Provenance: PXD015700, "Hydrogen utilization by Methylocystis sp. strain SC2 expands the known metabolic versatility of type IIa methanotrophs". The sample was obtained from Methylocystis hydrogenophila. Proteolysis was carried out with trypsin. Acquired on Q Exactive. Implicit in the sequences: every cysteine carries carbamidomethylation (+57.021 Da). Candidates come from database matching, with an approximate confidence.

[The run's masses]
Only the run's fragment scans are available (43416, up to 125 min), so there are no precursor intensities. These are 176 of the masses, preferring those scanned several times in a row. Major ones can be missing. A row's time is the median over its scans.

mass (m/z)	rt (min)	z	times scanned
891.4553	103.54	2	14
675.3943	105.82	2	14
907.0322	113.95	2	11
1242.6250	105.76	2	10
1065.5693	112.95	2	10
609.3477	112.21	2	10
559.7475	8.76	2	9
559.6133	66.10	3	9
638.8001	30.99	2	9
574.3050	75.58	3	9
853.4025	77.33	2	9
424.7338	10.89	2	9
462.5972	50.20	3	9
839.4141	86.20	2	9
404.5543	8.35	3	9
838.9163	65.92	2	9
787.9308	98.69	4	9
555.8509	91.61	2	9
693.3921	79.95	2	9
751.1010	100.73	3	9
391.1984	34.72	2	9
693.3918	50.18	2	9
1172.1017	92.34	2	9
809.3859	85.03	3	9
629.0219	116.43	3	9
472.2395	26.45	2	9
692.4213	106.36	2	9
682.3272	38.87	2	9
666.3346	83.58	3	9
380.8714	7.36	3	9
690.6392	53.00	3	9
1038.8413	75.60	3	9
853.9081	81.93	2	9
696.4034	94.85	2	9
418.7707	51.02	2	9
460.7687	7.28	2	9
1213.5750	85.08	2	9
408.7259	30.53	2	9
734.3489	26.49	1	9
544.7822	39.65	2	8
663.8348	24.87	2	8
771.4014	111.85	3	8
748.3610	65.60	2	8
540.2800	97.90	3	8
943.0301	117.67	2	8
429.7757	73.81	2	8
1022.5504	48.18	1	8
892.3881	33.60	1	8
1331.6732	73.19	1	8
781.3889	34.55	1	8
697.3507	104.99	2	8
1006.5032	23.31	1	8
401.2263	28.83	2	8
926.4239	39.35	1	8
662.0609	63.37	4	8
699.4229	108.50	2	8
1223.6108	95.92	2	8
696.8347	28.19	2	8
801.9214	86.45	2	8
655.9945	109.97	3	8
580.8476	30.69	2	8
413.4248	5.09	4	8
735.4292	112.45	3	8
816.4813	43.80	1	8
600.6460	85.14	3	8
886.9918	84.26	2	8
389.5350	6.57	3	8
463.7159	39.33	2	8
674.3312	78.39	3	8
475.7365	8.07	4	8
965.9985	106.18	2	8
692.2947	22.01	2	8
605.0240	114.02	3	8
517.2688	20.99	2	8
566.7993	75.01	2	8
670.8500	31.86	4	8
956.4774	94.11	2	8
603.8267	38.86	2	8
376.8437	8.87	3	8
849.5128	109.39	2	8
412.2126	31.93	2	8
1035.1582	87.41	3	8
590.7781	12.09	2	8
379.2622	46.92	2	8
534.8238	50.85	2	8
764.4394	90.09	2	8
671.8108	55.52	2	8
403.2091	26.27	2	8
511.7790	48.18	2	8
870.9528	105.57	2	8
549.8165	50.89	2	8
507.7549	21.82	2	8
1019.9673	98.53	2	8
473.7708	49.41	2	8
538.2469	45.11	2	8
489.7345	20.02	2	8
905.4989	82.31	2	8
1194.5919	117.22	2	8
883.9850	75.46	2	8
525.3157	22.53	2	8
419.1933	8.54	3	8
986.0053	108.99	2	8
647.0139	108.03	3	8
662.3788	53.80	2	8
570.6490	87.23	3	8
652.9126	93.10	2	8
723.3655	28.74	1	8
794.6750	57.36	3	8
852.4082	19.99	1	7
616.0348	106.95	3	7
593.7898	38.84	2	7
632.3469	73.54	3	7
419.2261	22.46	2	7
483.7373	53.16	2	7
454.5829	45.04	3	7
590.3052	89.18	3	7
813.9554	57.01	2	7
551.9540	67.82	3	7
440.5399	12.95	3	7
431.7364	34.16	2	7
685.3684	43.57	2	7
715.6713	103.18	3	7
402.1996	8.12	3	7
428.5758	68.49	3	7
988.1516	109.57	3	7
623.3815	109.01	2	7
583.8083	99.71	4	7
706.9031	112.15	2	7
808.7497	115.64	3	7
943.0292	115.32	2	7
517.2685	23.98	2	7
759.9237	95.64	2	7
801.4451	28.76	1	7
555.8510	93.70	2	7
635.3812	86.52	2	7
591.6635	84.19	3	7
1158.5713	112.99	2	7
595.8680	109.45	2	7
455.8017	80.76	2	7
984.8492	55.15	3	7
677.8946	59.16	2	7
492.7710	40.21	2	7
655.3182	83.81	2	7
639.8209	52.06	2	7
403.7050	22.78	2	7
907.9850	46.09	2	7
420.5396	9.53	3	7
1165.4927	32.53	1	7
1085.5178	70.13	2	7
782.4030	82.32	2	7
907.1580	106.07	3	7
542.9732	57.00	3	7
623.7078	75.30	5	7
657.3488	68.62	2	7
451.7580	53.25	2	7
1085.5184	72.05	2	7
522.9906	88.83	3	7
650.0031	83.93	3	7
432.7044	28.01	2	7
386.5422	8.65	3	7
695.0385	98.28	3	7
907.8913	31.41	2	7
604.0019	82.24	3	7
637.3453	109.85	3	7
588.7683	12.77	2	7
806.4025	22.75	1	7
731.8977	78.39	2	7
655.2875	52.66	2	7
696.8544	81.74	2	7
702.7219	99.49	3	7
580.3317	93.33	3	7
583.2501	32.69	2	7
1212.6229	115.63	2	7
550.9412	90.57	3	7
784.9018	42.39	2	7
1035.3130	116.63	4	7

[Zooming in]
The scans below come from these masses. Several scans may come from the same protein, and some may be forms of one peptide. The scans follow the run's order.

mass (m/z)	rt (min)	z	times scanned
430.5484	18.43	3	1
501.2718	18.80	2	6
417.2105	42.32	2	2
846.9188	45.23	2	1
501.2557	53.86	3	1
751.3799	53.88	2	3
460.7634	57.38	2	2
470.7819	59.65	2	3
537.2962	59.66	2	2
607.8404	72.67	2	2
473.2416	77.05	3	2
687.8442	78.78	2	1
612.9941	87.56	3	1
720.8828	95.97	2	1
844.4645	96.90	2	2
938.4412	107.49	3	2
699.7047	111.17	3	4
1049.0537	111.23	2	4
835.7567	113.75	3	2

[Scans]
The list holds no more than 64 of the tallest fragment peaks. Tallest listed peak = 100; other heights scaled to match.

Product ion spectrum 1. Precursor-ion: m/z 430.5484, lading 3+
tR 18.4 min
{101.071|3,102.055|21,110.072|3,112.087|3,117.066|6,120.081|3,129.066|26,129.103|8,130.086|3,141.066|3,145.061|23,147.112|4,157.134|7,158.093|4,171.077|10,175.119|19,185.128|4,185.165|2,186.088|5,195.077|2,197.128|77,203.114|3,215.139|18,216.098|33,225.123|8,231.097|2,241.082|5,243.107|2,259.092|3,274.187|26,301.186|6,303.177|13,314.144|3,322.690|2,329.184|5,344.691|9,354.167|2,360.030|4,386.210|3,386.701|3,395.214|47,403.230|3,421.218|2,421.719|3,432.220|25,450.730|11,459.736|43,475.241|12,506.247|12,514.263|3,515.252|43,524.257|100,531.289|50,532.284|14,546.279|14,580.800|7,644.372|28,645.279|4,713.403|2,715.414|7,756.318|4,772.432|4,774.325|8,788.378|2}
Candidates, best first:
#1 EIEETREEVR - 60%
#2 ELEETREEVR - 35%
Source protein: Apolipoprotein acyltransferase (F7D13_14795, A0ABX6EM46, Methylocystis rosea)
Ion assignments under the best match: 175.119 y(1) | 274.187 y(2) | 403.230 y(3) | 344.691 y(5)++ | 395.214 y(6)++ | 459.736 y(7)++ | 524.257 y(8)++ | 580.800 y(9)++ | 158.093 y(1)-NH3 | 514.263 y(4)-H2O | 386.701 y(6)-NH3++ | 450.730 y(7)-H2O++ | 225.123 b(2)-H2O | 354.167 b(3)-H2O | 102.055 a(1) | 215.139 a(2) | 231.097 internal ET | 241.082 internal EE-H2O | 259.092 internal EE | 112.087 Imm-R-NH3

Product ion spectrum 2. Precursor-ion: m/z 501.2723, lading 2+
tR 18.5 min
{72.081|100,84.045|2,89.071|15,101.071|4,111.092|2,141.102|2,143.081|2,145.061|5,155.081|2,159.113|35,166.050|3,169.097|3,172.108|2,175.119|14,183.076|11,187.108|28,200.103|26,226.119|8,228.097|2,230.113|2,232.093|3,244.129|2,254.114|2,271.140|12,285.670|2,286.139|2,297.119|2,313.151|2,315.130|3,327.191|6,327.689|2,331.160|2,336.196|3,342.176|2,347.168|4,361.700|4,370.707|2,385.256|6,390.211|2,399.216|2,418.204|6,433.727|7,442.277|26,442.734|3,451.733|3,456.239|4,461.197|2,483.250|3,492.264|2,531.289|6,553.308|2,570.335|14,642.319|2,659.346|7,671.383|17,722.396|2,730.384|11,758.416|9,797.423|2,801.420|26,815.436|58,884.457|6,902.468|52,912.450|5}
Candidates, best first:
#1 VSGSTQGPIR - 99%
Source protein: Alpha-amylase (F7D13_10475, A0ABX6EIE3, Methylocystis rosea)
Ion assignments: 175.119 y(1) | 385.256 y(3) | 442.277 y(4) | 570.335 y(5) | 285.670 y(5)++ | 671.383 y(6) | 336.196 y(6)++ | 758.416 y(7) | 815.436 y(8) | 902.468 y(9) | 451.733 y(9)++ | 187.108 b(2) | 244.129 b(3) | 331.160 b(4) | 553.308 y(5)-NH3 | 327.191 y(6)-H2O++ | 370.707 y(7)-H2O++ | 797.423 y(8)-H2O | 399.216 y(8)-H2O++ | 884.457 y(9)-H2O | 442.734 y(9)-H2O++ | 169.097 b(2)-H2O | 226.119 b(3)-H2O | 313.151 b(4)-H2O | 159.113 a(2) | 492.264 parent-H2O++ | 145.061 internal SG | 155.081 internal GP | 230.113 internal TQ | 232.093 internal SGS | 72.081 Imm-V | 84.045 Imm-Q-NH3 | 101.071 Imm-Q

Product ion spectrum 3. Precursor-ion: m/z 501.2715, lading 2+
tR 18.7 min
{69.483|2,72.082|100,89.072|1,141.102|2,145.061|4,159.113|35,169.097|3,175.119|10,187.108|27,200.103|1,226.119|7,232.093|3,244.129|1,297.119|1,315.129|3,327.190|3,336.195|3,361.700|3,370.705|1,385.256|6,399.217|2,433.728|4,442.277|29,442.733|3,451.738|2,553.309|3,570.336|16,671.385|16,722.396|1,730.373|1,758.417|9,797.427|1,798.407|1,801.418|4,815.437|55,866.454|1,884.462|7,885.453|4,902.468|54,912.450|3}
The same precursor as scan 2 and at about the same time. Shared peaks include scan 2's y(4), y(5), y(6), y(6)++, y(7), y(8), y(9) and y(9)++.
Candidates, best first:
#1 VSGSTQGPIR - 99%
Source protein: Alpha-amylase (F7D13_10475, A0ABX6EIE3, Methylocystis rosea)
Ion assignments: 175.119 y(1) | 385.256 y(3) | 442.277 y(4) | 570.336 y(5) | 671.385 y(6) | 336.195 y(6)++ | 758.417 y(7) | 815.437 y(8) | 902.468 y(9) | 451.738 y(9)++ | 187.108 b(2) | 244.129 b(3) | 553.309 y(5)-NH3 | 327.190 y(6)-H2O++ | 370.705 y(7)-H2O++ | 797.427 y(8)-H2O | 798.407 y(8)-NH3 | 399.217 y(8)-H2O++ | 884.462 y(9)-H2O | 442.733 y(9)-H2O++ | 169.097 b(2)-H2O | 226.119 b(3)-H2O | 159.113 a(2) | 145.061 internal SG | 232.093 internal SGS | 72.082 Imm-V

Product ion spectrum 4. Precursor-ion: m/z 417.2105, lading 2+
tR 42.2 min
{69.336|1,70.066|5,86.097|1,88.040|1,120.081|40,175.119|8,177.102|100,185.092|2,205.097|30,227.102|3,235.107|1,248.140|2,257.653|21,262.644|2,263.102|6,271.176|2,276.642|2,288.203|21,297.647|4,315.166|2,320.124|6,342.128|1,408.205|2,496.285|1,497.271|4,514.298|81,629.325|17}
Candidates, best first:
#1 GFDPEIR - 95%
Source protein: Alpha-amylase (F7D13_10475, A0ABX6EIE3, Methylocystis rosea)
Ion assignments: 175.119 y(1) | 288.203 y(2) | 514.298 y(4) | 257.653 y(4)++ | 629.325 y(5) | 315.166 y(5)++ | 205.097 b(2) | 320.124 b(3) | 271.176 y(2)-NH3 | 496.285 y(4)-H2O | 497.271 y(4)-NH3 | 177.102 a(2) | 408.205 parent-H2O++ | 227.102 internal PE | 235.107 internal FD-CO | 263.102 internal FD | 342.128 internal DPE | 70.066 Imm-P | 86.097 Imm-L/I | 88.040 Imm-D | 120.081 Imm-F

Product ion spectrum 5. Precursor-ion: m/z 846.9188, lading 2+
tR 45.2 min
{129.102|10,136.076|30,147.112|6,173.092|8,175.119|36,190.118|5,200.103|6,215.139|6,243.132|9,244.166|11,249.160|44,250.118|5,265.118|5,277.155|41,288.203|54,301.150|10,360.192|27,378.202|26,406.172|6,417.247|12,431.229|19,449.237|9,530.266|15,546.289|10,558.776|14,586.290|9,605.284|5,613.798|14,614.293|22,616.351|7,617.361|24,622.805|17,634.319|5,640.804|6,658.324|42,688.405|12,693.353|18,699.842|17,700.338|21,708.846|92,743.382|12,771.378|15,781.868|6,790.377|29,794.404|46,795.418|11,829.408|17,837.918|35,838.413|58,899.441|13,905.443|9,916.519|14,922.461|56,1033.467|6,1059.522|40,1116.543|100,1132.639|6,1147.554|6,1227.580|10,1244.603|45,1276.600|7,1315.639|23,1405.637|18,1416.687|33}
Candidates, best first:
#1 LYTAQGHQTFEEIR - 99%
Source protein: Apolipoprotein acyltransferase (F7D13_14795, A0ABX6EM46, Methylocystis rosea)
Ion assignments: 175.119 y(1) | 288.203 y(2) | 417.247 y(3) | 546.289 y(4) | 693.353 y(5) | 794.404 y(6) | 922.461 y(7) | 1059.522 y(8) | 530.266 y(8)++ | 1116.543 y(9) | 558.776 y(9)++ | 1244.603 y(10) | 622.805 y(10)++ | 1315.639 y(11) | 658.324 y(11)++ | 1416.687 y(12) | 708.846 y(12)++ | 790.377 y(13)++ | 277.155 b(2) | 378.202 b(3) | 449.237 b(4) | 634.319 b(6) | 771.378 b(7) | 899.441 b(8) | 1147.554 b(10) | 1276.600 b(11) | 1405.637 b(12) | 905.443 y(7)-NH3 | 1227.580 y(10)-NH3 | 613.798 y(10)-H2O++ | 614.293 y(10)-NH3++ | 699.842 y(12)-H2O++ | 700.338 y(12)-NH3++ | 781.868 y(13)-NH3++ | 360.192 b(3)-H2O | 431.229 b(4)-H2O | 249.160 a(2) | 743.382 a(7) | 837.918 parent-H2O++ | 838.413 parent-NH3++ | 173.092 internal TA | 200.103 internal AQ | 215.139 internal EI-CO | 243.132 internal EI | 265.118 internal YT | 301.150 internal TAQ | 136.076 Imm-Y

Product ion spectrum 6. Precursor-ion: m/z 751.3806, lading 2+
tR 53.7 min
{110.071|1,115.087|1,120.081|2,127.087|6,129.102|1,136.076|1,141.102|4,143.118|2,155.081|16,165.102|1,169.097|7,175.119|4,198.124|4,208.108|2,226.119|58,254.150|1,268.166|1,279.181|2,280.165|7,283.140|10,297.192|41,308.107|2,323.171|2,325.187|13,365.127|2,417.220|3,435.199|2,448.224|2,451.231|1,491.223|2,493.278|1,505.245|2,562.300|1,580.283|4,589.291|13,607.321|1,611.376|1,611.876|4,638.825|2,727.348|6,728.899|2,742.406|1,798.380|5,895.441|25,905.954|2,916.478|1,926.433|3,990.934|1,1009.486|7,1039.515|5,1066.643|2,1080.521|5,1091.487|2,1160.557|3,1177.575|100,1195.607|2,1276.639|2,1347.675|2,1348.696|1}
Candidates, best first:
#1 GPAVPANPAFYGGQR - 99%
Source protein: Alpha-amylase (F7D13_10475, A0ABX6EIE3, Methylocystis rosea)
Ion assignments: 175.119 y(1) | 417.220 y(4) | 580.283 y(5) | 727.348 y(6) | 895.441 y(8) | 448.224 y(8)++ | 1009.486 y(9) | 505.245 y(9)++ | 1080.521 y(10) | 1177.575 y(11) | 589.291 y(11)++ | 1276.639 y(12) | 638.825 y(12)++ | 1347.675 y(13) | 155.081 b(2) | 226.119 b(3) | 325.187 b(4) | 493.278 b(6) | 607.321 b(7) | 1160.557 y(11)-NH3 | 208.108 b(3)-H2O | 127.087 a(2) | 198.124 a(3) | 297.192 a(4) | 141.102 internal PA-CO | 169.097 internal PA | 268.166 internal PAV | 283.140 internal PAN | 451.231 internal PANPA | 120.081 Imm-F | 136.076 Imm-Y

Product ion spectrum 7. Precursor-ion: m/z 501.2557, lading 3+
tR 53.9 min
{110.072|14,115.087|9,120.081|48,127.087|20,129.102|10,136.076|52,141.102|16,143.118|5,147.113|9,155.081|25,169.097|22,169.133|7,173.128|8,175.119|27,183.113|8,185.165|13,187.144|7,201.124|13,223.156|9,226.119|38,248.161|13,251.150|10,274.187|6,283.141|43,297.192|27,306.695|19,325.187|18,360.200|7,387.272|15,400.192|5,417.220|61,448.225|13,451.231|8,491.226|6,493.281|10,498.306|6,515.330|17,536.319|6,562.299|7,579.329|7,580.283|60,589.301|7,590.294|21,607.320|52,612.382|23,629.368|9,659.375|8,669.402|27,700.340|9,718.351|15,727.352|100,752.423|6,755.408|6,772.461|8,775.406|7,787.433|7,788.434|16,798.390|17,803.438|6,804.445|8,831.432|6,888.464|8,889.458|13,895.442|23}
The same neutral mass as scan 6, in a different charge state and at about the same time. Shared peaks include scan 6's b(6), b(7), y(1), y(4), y(5), y(6), y(8) and y(8)++.
Candidates, best first:
#1 GPAVPANPAFYGGQR - 99%
Source protein: Alpha-amylase (F7D13_10475, A0ABX6EIE3, Methylocystis rosea)
Ion assignments: 175.119 y(1) | 360.200 y(3) | 417.220 y(4) | 580.283 y(5) | 727.352 y(6) | 798.390 y(7) | 895.442 y(8) | 448.225 y(8)++ | 155.081 b(2) | 226.119 b(3) | 325.187 b(4) | 493.281 b(6) | 607.320 b(7) | 775.406 b(9) | 400.192 y(4)-NH3 | 590.294 b(7)-NH3 | 127.087 a(2) | 297.192 a(4) | 579.329 a(7) | 141.102 internal PA-CO | 169.097 internal PA | 283.141 internal PAN | 451.231 internal PANPA | 120.081 Imm-F | 136.076 Imm-Y

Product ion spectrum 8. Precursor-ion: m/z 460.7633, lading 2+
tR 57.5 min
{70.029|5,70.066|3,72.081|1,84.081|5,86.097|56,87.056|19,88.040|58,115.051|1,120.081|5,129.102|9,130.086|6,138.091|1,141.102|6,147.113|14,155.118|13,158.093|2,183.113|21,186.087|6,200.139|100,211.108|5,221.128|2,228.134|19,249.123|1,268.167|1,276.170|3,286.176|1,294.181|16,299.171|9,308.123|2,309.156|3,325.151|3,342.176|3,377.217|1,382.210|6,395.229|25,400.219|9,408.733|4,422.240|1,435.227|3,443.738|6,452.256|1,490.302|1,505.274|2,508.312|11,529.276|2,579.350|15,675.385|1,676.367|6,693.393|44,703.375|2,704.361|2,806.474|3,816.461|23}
Candidates, best first:
#1 NLNALTFK - 99%
Source protein: Alpha-amylase (F7D13_10475, A0ABX6EIE3, Methylocystis rosea)
Ion assignments: 147.113 y(1) | 294.181 y(2) | 395.229 y(3) | 508.312 y(4) | 579.350 y(5) | 693.393 y(6) | 806.474 y(7) | 228.134 b(2) | 342.176 b(3) | 129.102 y(1)-H2O | 130.086 y(1)-NH3 | 276.170 y(2)-H2O | 377.217 y(3)-H2O | 490.302 y(4)-H2O | 675.385 y(6)-H2O | 676.367 y(6)-NH3 | 211.108 b(2)-NH3 | 325.151 b(3)-NH3 | 87.056 a(1) | 200.139 a(2) | 158.093 internal NA-CO | 186.087 internal NA | 221.128 internal TF-CO | 249.123 internal TF | 268.167 internal ALT-H2O | 286.176 internal ALT | 299.171 internal LNA | 400.219 internal NALT | 84.081 Imm-K-NH3 | 86.097 Imm-L/I | 120.081 Imm-F

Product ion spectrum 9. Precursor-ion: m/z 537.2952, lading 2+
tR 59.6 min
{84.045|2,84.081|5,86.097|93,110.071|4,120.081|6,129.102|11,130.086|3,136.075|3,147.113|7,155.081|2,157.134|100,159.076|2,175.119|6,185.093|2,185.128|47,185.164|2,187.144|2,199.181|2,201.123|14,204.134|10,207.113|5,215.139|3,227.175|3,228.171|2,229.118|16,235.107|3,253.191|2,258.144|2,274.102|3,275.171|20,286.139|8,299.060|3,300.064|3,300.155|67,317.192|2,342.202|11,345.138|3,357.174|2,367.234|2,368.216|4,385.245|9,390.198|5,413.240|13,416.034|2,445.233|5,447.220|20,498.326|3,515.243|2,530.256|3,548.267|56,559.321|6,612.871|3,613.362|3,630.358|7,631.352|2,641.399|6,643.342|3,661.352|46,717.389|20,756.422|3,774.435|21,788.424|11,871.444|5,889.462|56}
Candidates, best first:
#1 ALDLLTGDAGK - 99%
Source protein: Apolipoprotein acyltransferase (F7D13_14795, A0ABX6EM46, Methylocystis rosea)
Ion assignments: 147.113 y(1) | 204.134 y(2) | 275.171 y(3) | 390.198 y(4) | 447.220 y(5) | 548.267 y(6) | 661.352 y(7) | 774.435 y(8) | 889.462 y(9) | 445.233 y(9)++ | 185.128 b(2) | 300.155 b(3) | 413.240 b(4) | 129.102 y(1)-H2O | 130.086 y(1)-NH3 | 258.144 y(3)-NH3 | 530.256 y(6)-H2O | 643.342 y(7)-H2O | 756.422 y(8)-H2O | 871.444 y(9)-H2O | 157.134 a(2) | 385.245 a(4) | 159.076 internal TG | 187.144 internal LT-CO | 199.181 internal LL-CO | 201.123 internal LD-CO | 215.139 internal LT | 227.175 internal LL | 229.118 internal LD | 274.102 internal TGD | 342.202 internal LDL | 345.138 internal TGDA | 84.081 Imm-K-NH3 | 86.097 Imm-L/I

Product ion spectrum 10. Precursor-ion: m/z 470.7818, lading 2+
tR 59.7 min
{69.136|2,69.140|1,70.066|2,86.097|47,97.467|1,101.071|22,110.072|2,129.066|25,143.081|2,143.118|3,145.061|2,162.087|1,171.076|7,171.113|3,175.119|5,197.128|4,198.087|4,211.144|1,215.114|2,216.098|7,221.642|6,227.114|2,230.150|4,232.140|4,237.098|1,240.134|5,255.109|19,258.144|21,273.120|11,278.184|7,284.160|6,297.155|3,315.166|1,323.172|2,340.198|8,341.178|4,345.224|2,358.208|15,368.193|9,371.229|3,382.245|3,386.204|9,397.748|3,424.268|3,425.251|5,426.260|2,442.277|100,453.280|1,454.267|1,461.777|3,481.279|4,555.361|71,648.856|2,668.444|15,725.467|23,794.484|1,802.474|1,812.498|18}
Candidates, best first:
#1 GASGILPLGR - 99%
Source protein: Alpha-amylase (F7D13_10475, A0ABX6EIE3, Methylocystis rosea)
Ion assignments: 175.119 y(1) | 232.140 y(2) | 345.224 y(3) | 442.277 y(4) | 555.361 y(5) | 278.184 y(5)++ | 668.444 y(6) | 725.467 y(7) | 812.498 y(8) | 129.066 b(2) | 216.098 b(3) | 273.120 b(4) | 386.204 b(5) | 215.114 y(2)-NH3 | 424.268 y(4)-H2O | 425.251 y(4)-NH3 | 794.484 y(8)-H2O | 397.748 y(8)-H2O++ | 198.087 b(3)-H2O | 255.109 b(4)-H2O | 368.193 b(5)-H2O | 481.279 b(6)-H2O | 101.071 a(2) | 358.208 a(5) | 461.777 parent-H2O++ | 143.118 internal GI-CO | 145.061 internal SG | 171.113 internal GI | 211.144 internal LP | 240.134 internal SGI-H2O | 258.144 internal SGI | 371.229 internal SGIL | 70.066 Imm-P | 86.097 Imm-L/I

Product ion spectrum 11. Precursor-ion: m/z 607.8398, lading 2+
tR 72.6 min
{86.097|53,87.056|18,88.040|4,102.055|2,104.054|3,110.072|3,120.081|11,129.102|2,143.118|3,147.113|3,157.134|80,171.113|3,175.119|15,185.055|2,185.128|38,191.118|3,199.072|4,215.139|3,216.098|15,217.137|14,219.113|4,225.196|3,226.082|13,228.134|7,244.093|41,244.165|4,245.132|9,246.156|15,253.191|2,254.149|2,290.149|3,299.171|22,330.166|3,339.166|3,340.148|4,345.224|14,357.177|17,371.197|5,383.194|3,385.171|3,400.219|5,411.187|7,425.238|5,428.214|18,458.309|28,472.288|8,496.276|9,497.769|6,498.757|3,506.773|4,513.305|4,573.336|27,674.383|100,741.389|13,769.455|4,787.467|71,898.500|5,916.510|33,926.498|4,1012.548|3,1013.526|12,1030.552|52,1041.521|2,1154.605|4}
Candidates, best first:
#1 ALNELTDIVAR - 99%
Source protein: Apolipoprotein acyltransferase (F7D13_14795, A0ABX6EM46, Methylocystis rosea)
Ion assignments: 175.119 y(1) | 246.156 y(2) | 345.224 y(3) | 458.309 y(4) | 573.336 y(5) | 674.383 y(6) | 787.467 y(7) | 916.510 y(8) | 1030.552 y(9) | 185.128 b(2) | 299.171 b(3) | 428.214 b(4) | 769.455 y(7)-H2O | 898.500 y(8)-H2O | 1012.548 y(9)-H2O | 1013.526 y(9)-NH3 | 506.773 y(9)-H2O++ | 411.187 b(4)-NH3 | 157.134 a(2) | 400.219 a(4) | 143.118 internal VA-CO | 171.113 internal VA | 215.139 internal LT | 216.098 internal NE-CO | 226.082 internal NE-H2O | 228.134 internal LN | 244.093 internal NE | 330.166 internal LTD | 339.166 internal LNE-H2O | 357.177 internal LNE | 86.097 Imm-L/I | 87.056 Imm-N | 88.040 Imm-D | 102.055 Imm-E

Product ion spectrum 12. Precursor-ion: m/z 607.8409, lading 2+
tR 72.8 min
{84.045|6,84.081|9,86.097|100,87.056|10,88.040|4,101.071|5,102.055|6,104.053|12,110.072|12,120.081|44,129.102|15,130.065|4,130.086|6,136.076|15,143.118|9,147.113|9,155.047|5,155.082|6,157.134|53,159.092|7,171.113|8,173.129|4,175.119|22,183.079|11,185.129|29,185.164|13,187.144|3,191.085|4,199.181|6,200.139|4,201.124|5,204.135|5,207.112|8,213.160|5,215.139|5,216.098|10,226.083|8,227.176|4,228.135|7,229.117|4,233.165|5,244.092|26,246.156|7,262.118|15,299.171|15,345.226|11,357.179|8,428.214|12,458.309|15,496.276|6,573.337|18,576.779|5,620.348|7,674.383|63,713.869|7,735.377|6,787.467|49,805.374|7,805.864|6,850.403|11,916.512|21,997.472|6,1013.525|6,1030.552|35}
The same precursor as scan 11 and at about the same time. Shared peaks include scan 11's y(2), y(3), y(4), y(5), y(6), y(7), y(8) and y(9).
Candidates, best first:
#1 ALNELTDIVAR - 99%
Source protein: Apolipoprotein acyltransferase (F7D13_14795, A0ABX6EM46, Methylocystis rosea)
Ion assignments: 175.119 y(1) | 246.156 y(2) | 345.226 y(3) | 458.309 y(4) | 573.337 y(5) | 674.383 y(6) | 787.467 y(7) | 916.512 y(8) | 1030.552 y(9) | 185.129 b(2) | 299.171 b(3) | 428.214 b(4) | 1013.525 y(9)-NH3 | 157.134 a(2) | 143.118 internal VA-CO | 171.113 internal VA | 185.164 internal IV-CO | 187.144 internal LT-CO | 200.139 internal LN-CO | 201.124 internal DI-CO | 213.160 internal IV | 215.139 internal LT | 216.098 internal NE-CO | 226.083 internal NE-H2O | 228.135 internal LN | 229.117 internal DI | 244.092 internal NE | 357.179 internal LNE | 84.045 Imm-E-H2O | 86.097 Imm-L/I | 87.056 Imm-N | 88.040 Imm-D | 102.055 Imm-E
Apparently also in the isolation window: MSFDDNALFR [z=2] - 620.348 y(5) | 735.377 y(6) | 850.403 y(7) | 997.472 y(8)

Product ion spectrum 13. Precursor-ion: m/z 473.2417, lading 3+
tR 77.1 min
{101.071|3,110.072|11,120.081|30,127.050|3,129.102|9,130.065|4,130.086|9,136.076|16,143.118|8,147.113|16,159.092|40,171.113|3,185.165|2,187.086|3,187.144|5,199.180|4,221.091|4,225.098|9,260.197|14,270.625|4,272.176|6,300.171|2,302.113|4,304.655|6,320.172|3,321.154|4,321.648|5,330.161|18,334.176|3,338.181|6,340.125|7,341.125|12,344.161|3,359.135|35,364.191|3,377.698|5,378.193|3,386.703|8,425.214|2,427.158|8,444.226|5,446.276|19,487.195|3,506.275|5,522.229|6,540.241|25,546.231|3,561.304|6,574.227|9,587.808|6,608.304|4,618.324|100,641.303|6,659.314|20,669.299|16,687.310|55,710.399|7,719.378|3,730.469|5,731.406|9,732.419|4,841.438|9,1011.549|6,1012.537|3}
Candidates, best first:
#1 LSHSDFIGDWIK - 99%
Source protein: Carbonic anhydrase (EHO51_14670, A0A3G8M8P6, Methylocystis rosea)
Ion assignments: 147.113 y(1) | 260.197 y(2) | 446.276 y(3) | 561.304 y(4) | 618.324 y(5) | 731.406 y(6) | 338.181 b(3) | 425.214 b(4) | 540.241 b(5) | 270.625 b(5)++ | 687.310 b(6) | 344.161 b(6)++ | 129.102 y(1)-H2O | 130.086 y(1)-NH3 | 320.172 b(3)-H2O | 522.229 b(5)-H2O | 669.299 b(6)-H2O | 659.314 a(6) | 143.118 internal IG-CO | 171.113 internal IG | 225.098 internal SH | 272.176 internal WI-CO | 300.171 internal WI | 302.113 internal DW | 340.125 internal HSD | 359.135 internal GDW | 427.158 internal SHSD | 487.195 internal HSDF | 110.072 Imm-H | 120.081 Imm-F | 159.092 Imm-W

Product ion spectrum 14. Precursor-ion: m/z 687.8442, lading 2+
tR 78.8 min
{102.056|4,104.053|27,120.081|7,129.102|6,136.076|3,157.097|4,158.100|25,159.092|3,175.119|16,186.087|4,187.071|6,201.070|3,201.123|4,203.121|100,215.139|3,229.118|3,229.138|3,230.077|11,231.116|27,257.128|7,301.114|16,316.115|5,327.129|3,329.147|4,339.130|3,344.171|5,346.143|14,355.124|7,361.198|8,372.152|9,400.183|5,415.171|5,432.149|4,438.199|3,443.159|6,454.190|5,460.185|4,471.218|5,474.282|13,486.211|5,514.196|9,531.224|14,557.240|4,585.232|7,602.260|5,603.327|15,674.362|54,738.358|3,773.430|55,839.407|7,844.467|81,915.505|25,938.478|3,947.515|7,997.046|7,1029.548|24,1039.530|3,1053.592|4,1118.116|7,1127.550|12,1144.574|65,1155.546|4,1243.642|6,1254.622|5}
Candidates, best first:
#1 MVDNAAVAELWR - 99%
Source protein: Apolipoprotein acyltransferase (F7D13_14795, A0ABX6EM46, Methylocystis rosea)
Ion assignments: 175.119 y(1) | 361.198 y(2) | 474.282 y(3) | 603.327 y(4) | 674.362 y(5) | 773.430 y(6) | 844.467 y(7) | 915.505 y(8) | 1029.548 y(9) | 1144.574 y(10) | 1243.642 y(11) | 231.116 b(2) | 346.143 b(3) | 460.185 b(4) | 531.224 b(5) | 602.260 b(6) | 344.171 y(2)-NH3 | 1127.550 y(10)-NH3 | 443.159 b(4)-NH3 | 514.196 b(5)-NH3 | 585.232 b(6)-NH3 | 203.121 a(2) | 186.087 internal NA | 230.077 internal DN | 301.114 internal DNA | 329.147 internal VDN | 372.152 internal DNAA | 400.183 internal VDNA | 102.056 Imm-E | 104.053 Imm-M | 159.092 Imm-W

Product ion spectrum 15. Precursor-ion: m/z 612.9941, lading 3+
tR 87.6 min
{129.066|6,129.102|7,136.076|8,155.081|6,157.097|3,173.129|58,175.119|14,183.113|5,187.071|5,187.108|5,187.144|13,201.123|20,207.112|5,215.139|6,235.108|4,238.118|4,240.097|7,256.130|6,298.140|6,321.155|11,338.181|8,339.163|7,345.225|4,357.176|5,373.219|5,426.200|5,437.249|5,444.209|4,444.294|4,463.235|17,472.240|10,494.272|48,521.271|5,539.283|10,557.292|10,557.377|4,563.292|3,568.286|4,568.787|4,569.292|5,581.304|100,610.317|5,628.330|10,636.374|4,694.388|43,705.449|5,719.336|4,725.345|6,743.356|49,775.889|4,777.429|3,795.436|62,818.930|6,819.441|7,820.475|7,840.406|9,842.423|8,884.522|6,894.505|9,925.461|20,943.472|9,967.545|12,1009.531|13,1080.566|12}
Candidates, best first:
#1 SLPGTTSLADVTLSGVYR - 99%
Source protein: Alpha-amylase (F7D13_10475, A0ABX6EIE3, Methylocystis rosea)
Ion assignments: 175.119 y(1) | 338.181 y(2) | 437.249 y(3) | 494.272 y(4) | 581.304 y(5) | 694.388 y(6) | 795.436 y(7) | 894.505 y(8) | 1009.531 y(9) | 1080.566 y(10) | 818.930 y(16)++ | 201.123 b(2) | 557.292 b(6) | 943.472 b(10) | 321.155 y(2)-NH3 | 563.292 y(5)-H2O | 777.429 y(7)-H2O | 183.113 b(2)-H2O | 539.283 b(6)-H2O | 925.461 b(10)-H2O | 173.129 a(2) | 129.102 internal GV-CO | 155.081 internal PG | 157.097 internal GV | 187.071 internal AD | 187.144 internal TL-CO | 215.139 internal TL | 238.118 internal PGT-H2O | 256.130 internal PGT | 357.176 internal PGTT | 444.209 internal PGTTS | 136.076 Imm-Y

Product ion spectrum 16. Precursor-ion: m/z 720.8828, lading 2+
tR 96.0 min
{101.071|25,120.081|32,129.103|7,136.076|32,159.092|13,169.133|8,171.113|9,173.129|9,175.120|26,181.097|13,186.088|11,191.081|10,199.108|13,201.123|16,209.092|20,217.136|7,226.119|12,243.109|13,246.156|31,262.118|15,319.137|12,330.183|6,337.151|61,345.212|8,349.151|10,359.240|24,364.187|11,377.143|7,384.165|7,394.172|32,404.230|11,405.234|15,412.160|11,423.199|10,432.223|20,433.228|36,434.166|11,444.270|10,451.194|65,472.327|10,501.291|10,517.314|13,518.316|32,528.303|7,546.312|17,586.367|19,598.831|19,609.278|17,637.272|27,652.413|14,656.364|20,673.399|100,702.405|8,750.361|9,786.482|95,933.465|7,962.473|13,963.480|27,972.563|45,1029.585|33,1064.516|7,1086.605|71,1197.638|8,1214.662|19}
Candidates, best first:
#1 EPQGGWLSNLLAR - 99%
Source protein: Apolipoprotein acyltransferase (F7D13_14795, A0ABX6EM46, Methylocystis rosea)
Ion assignments: 175.120 y(1) | 246.156 y(2) | 359.240 y(3) | 472.327 y(4) | 586.367 y(5) | 673.399 y(6) | 786.482 y(7) | 972.563 y(8) | 1029.585 y(9) | 1086.605 y(10) | 1214.662 y(11) | 656.364 y(12)++ | 1197.638 y(11)-NH3 | 598.831 y(11)-H2O++ | 209.092 b(2)-H2O | 337.151 b(3)-H2O | 394.172 b(4)-H2O | 451.194 b(5)-H2O | 637.272 b(6)-H2O | 750.361 b(7)-H2O | 1064.516 b(10)-H2O | 199.108 a(2) | 173.129 internal LS-CO | 186.088 internal QG | 201.123 internal LS | 226.119 internal PQ | 243.109 internal QGG | 101.071 Imm-Q | 159.092 Imm-W

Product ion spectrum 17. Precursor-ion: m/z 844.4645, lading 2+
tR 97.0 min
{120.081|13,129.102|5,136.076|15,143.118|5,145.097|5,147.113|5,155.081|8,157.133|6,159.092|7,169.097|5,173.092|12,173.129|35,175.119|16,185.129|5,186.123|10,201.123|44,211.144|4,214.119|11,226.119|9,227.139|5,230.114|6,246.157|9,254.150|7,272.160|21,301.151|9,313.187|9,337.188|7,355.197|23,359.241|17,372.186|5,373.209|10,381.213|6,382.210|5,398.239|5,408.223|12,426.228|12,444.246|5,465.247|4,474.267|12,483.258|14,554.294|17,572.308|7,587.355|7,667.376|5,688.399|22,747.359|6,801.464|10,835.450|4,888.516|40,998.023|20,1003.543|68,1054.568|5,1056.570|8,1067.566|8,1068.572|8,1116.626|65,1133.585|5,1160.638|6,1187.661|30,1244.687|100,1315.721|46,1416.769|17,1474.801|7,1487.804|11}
Candidates, best first:
#1 SLATAGALDSLTLDIAR - 99%
Source protein: Apolipoprotein acyltransferase (F7D13_14795, A0ABX6EM46, Methylocystis rosea)
Ion assignments: 175.119 y(1) | 246.157 y(2) | 359.241 y(3) | 474.267 y(4) | 587.355 y(5) | 688.399 y(6) | 888.516 y(8) | 1003.543 y(9) | 1116.626 y(10) | 1187.661 y(11) | 1244.687 y(12) | 1315.721 y(13) | 1416.769 y(14) | 1487.804 y(15) | 201.123 b(2) | 272.160 b(3) | 373.209 b(4) | 444.246 b(5) | 572.308 b(7) | 254.150 b(3)-H2O | 355.197 b(4)-H2O | 483.258 b(6)-H2O | 554.294 b(7)-H2O | 667.376 b(8)-H2O | 173.129 a(2) | 145.097 internal AT-CO | 155.081 internal AT-H2O | 157.133 internal LA-CO | 173.092 internal AT | 185.129 internal LA | 230.114 internal TAG | 301.151 internal ATAG | 313.187 internal AGAL

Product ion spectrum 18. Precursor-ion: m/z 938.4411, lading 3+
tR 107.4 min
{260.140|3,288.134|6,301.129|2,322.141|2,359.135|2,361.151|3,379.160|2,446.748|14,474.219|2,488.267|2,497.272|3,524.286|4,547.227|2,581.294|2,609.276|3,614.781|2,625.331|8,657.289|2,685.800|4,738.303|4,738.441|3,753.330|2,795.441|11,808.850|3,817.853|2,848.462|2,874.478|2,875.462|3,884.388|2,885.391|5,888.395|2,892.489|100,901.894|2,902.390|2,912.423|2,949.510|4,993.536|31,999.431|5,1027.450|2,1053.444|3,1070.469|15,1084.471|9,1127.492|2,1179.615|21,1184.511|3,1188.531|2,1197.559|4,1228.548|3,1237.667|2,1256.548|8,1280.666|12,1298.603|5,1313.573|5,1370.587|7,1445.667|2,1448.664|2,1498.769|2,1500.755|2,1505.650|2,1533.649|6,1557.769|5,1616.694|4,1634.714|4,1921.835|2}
Candidates, best first:
#1 WGDLHEFNAWGGYTWTPGLTTTFR - 99%
Source protein: Alpha-amylase (F7D13_10475, A0ABX6EIE3, Methylocystis rosea)
Ion assignments: 524.286 y(4) | 625.331 y(5) | 795.441 y(7) | 892.489 y(8) | 446.748 y(8)++ | 993.536 y(9) | 497.272 y(9)++ | 1179.615 y(10) | 1280.666 y(11) | 1500.755 y(13) | 1557.769 y(14) | 359.135 b(3) | 609.276 b(5) | 885.391 b(7) | 999.431 b(8) | 1070.469 b(9) | 1256.548 b(10) | 1313.573 b(11) | 657.289 b(11)++ | 1370.587 b(12) | 685.800 b(12)++ | 1533.649 b(13) | 1634.714 b(14) | 817.853 b(14)++ | 1921.835 b(16) | 874.478 y(8)-H2O | 875.462 y(8)-NH3 | 488.267 y(9)-H2O++ | 1053.444 b(9)-NH3 | 1616.694 b(14)-H2O | 808.850 b(14)-H2O++ | 901.894 b(15)-H2O++ | 1228.548 a(10) | 260.140 internal TW-CO | 288.134 internal TW | 301.129 internal WGG | 322.141 internal GYT | 379.160 internal GGYT | 902.390 b(15)-H2O++ isotope

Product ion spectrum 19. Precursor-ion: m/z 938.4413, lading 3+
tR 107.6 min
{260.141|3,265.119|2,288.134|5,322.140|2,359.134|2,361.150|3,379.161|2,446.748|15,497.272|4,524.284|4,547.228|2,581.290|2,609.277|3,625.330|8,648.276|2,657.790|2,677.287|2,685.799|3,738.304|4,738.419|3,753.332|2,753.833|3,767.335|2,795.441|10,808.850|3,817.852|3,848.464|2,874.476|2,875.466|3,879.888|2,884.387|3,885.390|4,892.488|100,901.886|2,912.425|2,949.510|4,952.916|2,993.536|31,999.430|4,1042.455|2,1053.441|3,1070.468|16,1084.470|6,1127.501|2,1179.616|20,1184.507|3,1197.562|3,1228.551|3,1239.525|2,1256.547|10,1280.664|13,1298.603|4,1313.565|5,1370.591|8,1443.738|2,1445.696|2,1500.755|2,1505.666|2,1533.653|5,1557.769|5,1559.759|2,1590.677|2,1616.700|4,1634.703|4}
Same precursor as scan 18 and at about the same time. The peaks in common include that scan's y(8), y(8)++, y(9), y(9)++, y(10), y(11), y(13) and y(14).
Candidates, best first:
#1 WGDLHEFNAWGGYTWTPGLTTTFR - 99%
Source protein: Alpha-amylase (F7D13_10475, A0ABX6EIE3, Methylocystis rosea)
Ion assignments: 524.284 y(4) | 625.330 y(5) | 738.419 y(6) | 795.441 y(7) | 892.488 y(8) | 446.748 y(8)++ | 993.536 y(9) | 497.272 y(9)++ | 1179.616 y(10) | 1280.664 y(11) | 1443.738 y(12) | 1500.755 y(13) | 1557.769 y(14) | 359.134 b(3) | 609.277 b(5) | 885.390 b(7) | 999.430 b(8) | 1070.468 b(9) | 1256.547 b(10) | 1313.565 b(11) | 1370.591 b(12) | 685.799 b(12)++ | 1533.653 b(13) | 767.335 b(13)++ | 1634.703 b(14) | 817.852 b(14)++ | 874.476 y(8)-H2O | 875.466 y(8)-NH3 | 1053.441 b(9)-NH3 | 1239.525 b(10)-NH3 | 677.287 b(12)-NH3++ | 1616.700 b(14)-H2O | 808.850 b(14)-H2O++ | 901.886 b(15)-H2O++ | 1228.551 a(10) | 1505.666 a(13) | 260.141 internal TW-CO | 265.119 internal YT | 288.134 internal TW | 322.140 internal GYT | 379.161 internal GGYT

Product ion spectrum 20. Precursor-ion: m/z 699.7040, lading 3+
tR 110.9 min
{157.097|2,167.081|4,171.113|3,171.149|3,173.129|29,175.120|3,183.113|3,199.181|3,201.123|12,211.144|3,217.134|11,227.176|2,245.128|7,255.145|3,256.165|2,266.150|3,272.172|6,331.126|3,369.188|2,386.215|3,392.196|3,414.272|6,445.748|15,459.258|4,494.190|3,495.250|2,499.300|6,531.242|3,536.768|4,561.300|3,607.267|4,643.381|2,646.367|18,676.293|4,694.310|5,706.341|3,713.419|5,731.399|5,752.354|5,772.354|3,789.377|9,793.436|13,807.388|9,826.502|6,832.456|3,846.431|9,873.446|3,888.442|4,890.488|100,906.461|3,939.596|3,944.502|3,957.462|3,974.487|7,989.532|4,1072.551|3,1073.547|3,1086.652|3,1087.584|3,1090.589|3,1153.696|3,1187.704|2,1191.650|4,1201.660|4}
Candidates, best first:
#1 TVSNEYIVTTVPFFLNPR - 99%
Source protein: Alpha-amylase (F7D13_10475, A0ABX6EIE3, Methylocystis rosea)
Ion assignments: 175.120 y(1) | 272.172 y(2) | 386.215 y(3) | 499.300 y(4) | 646.367 y(5) | 793.436 y(6) | 890.488 y(7) | 445.748 y(7)++ | 1191.650 y(10) | 201.123 b(2) | 531.242 b(5) | 694.310 b(6) | 807.388 b(7) | 906.461 b(8) | 255.145 y(2)-NH3 | 369.188 y(3)-NH3 | 989.532 y(17)-H2O++ | 183.113 b(2)-H2O | 676.293 b(6)-H2O | 789.377 b(7)-H2O | 888.442 b(8)-H2O | 173.129 a(2) | 217.134 internal PF-CO | 245.128 internal PF | 331.126 internal SNE | 392.196 internal PFF | 494.190 internal SNEY

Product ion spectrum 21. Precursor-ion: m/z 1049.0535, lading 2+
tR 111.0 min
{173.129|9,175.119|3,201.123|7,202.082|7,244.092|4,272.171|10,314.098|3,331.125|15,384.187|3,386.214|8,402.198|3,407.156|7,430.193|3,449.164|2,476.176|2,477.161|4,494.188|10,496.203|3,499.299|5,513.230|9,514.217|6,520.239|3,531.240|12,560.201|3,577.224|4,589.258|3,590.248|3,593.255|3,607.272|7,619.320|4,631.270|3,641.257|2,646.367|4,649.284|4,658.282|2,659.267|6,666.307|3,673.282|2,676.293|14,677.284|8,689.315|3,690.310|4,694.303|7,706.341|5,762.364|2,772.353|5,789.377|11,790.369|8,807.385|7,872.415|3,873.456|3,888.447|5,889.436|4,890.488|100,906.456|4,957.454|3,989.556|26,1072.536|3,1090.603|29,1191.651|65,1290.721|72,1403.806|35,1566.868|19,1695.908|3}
Same neutral mass as scan 20, in a different charge state and at about the same time. The peaks in common include scan 20's b(8), y(1), y(2), y(3), y(4), y(5), y(7) and y(10).
Candidates, best first:
#1 TVSNEYIVTTVPFFLNPR - 99%
Source protein: Alpha-amylase (F7D13_10475, A0ABX6EIE3, Methylocystis rosea)
Ion assignments: 175.119 y(1) | 272.171 y(2) | 386.214 y(3) | 499.299 y(4) | 646.367 y(5) | 890.488 y(7) | 989.556 y(8) | 1090.603 y(9) | 1191.651 y(10) | 1290.721 y(11) | 1403.806 y(12) | 1566.868 y(13) | 1695.908 y(14) | 201.123 b(2) | 402.198 b(4) | 531.240 b(5) | 694.303 b(6) | 807.385 b(7) | 906.456 b(8) | 873.456 y(7)-NH3 | 384.187 b(4)-H2O | 513.230 b(5)-H2O | 514.217 b(5)-NH3 | 676.293 b(6)-H2O | 677.284 b(6)-NH3 | 789.377 b(7)-H2O | 888.447 b(8)-H2O | 889.436 b(8)-NH3 | 173.129 a(2) | 666.307 a(6) | 202.082 internal SN | 244.092 internal NE | 331.125 internal SNE | 407.156 internal NEY | 430.193 internal VSNE | 494.188 internal SNEY | 520.239 internal NEYI | 619.320 internal PFFLN

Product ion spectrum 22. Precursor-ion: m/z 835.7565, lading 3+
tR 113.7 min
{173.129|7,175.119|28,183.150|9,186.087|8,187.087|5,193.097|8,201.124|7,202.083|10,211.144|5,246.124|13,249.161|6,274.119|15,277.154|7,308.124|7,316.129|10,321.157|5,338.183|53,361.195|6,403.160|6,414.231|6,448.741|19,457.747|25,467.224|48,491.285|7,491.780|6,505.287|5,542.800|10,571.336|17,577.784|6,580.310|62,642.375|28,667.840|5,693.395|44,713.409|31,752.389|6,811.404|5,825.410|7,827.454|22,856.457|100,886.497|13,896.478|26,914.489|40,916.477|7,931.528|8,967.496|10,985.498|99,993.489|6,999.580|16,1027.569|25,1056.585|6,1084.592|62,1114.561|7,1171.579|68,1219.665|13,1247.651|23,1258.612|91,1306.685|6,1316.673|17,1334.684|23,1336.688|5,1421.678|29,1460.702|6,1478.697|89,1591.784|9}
Candidates, best first: no peptide assigned

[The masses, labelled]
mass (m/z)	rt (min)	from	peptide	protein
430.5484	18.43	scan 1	EIEETREEVR (I or L uncertain)	Apolipoprotein acyltransferase (A0ABX6EM46)
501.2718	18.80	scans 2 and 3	VSGSTQGPIR	Alpha-amylase (A0ABX6EIE3)
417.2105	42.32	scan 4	GFDPEIR	Alpha-amylase (A0ABX6EIE3)
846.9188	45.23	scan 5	LYTAQGHQTFEEIR	Apolipoprotein acyltransferase (A0ABX6EM46)
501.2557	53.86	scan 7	GPAVPANPAFYGGQR	Alpha-amylase (A0ABX6EIE3)
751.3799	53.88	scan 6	GPAVPANPAFYGGQR	Alpha-amylase (A0ABX6EIE3)
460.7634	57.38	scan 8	NLNALTFK	Alpha-amylase (A0ABX6EIE3)
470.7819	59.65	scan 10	GASGILPLGR	Alpha-amylase (A0ABX6EIE3)
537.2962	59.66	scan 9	ALDLLTGDAGK	Apolipoprotein acyltransferase (A0ABX6EM46)
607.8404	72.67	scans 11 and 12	ALNELTDIVAR	Apolipoprotein acyltransferase (A0ABX6EM46)
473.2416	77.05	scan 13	LSHSDFIGDWIK	Carbonic anhydrase (A0A3G8M8P6)
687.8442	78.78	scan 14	MVDNAAVAELWR	Apolipoprotein acyltransferase (A0ABX6EM46)
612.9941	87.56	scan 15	SLPGTTSLADVTLSGVYR	Alpha-amylase (A0ABX6EIE3)
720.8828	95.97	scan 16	EPQGGWLSNLLAR	Apolipoprotein acyltransferase (A0ABX6EM46)
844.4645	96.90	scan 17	SLATAGALDSLTLDIAR	Apolipoprotein acyltransferase (A0ABX6EM46)
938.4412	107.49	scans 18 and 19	WGDLHEFNAWGGYTWTPGLTTTFR	Alpha-amylase (A0ABX6EIE3)
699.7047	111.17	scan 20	TVSNEYIVTTVPFFLNPR	Alpha-amylase (A0ABX6EIE3)
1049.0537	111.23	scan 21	TVSNEYIVTTVPFFLNPR	Alpha-amylase (A0ABX6EIE3)
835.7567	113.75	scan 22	unlabelled	-

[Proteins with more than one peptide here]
- Scans 1, 5, 9, 11, 12, 14, 16 and 17: 7 peptides of Apolipoprotein acyltransferase (F7D13_14795, A0ABX6EM46, Methylocystis rosea). These scans cover residues 1783-1792, 1819-1829, 1873-1885, 1901-1929, 1944-1957 and 1994-2004 of its 2017 residues.
- Scans 2, 3, 4, 6, 7, 8, 10, 15, 18, 19, 20 and 21: 8 peptides of Alpha-amylase (F7D13_10475, A0ABX6EIE3, Methylocystis rosea). These scans cover residues 117-134, 173-208 and 318-373 of its 425 residues.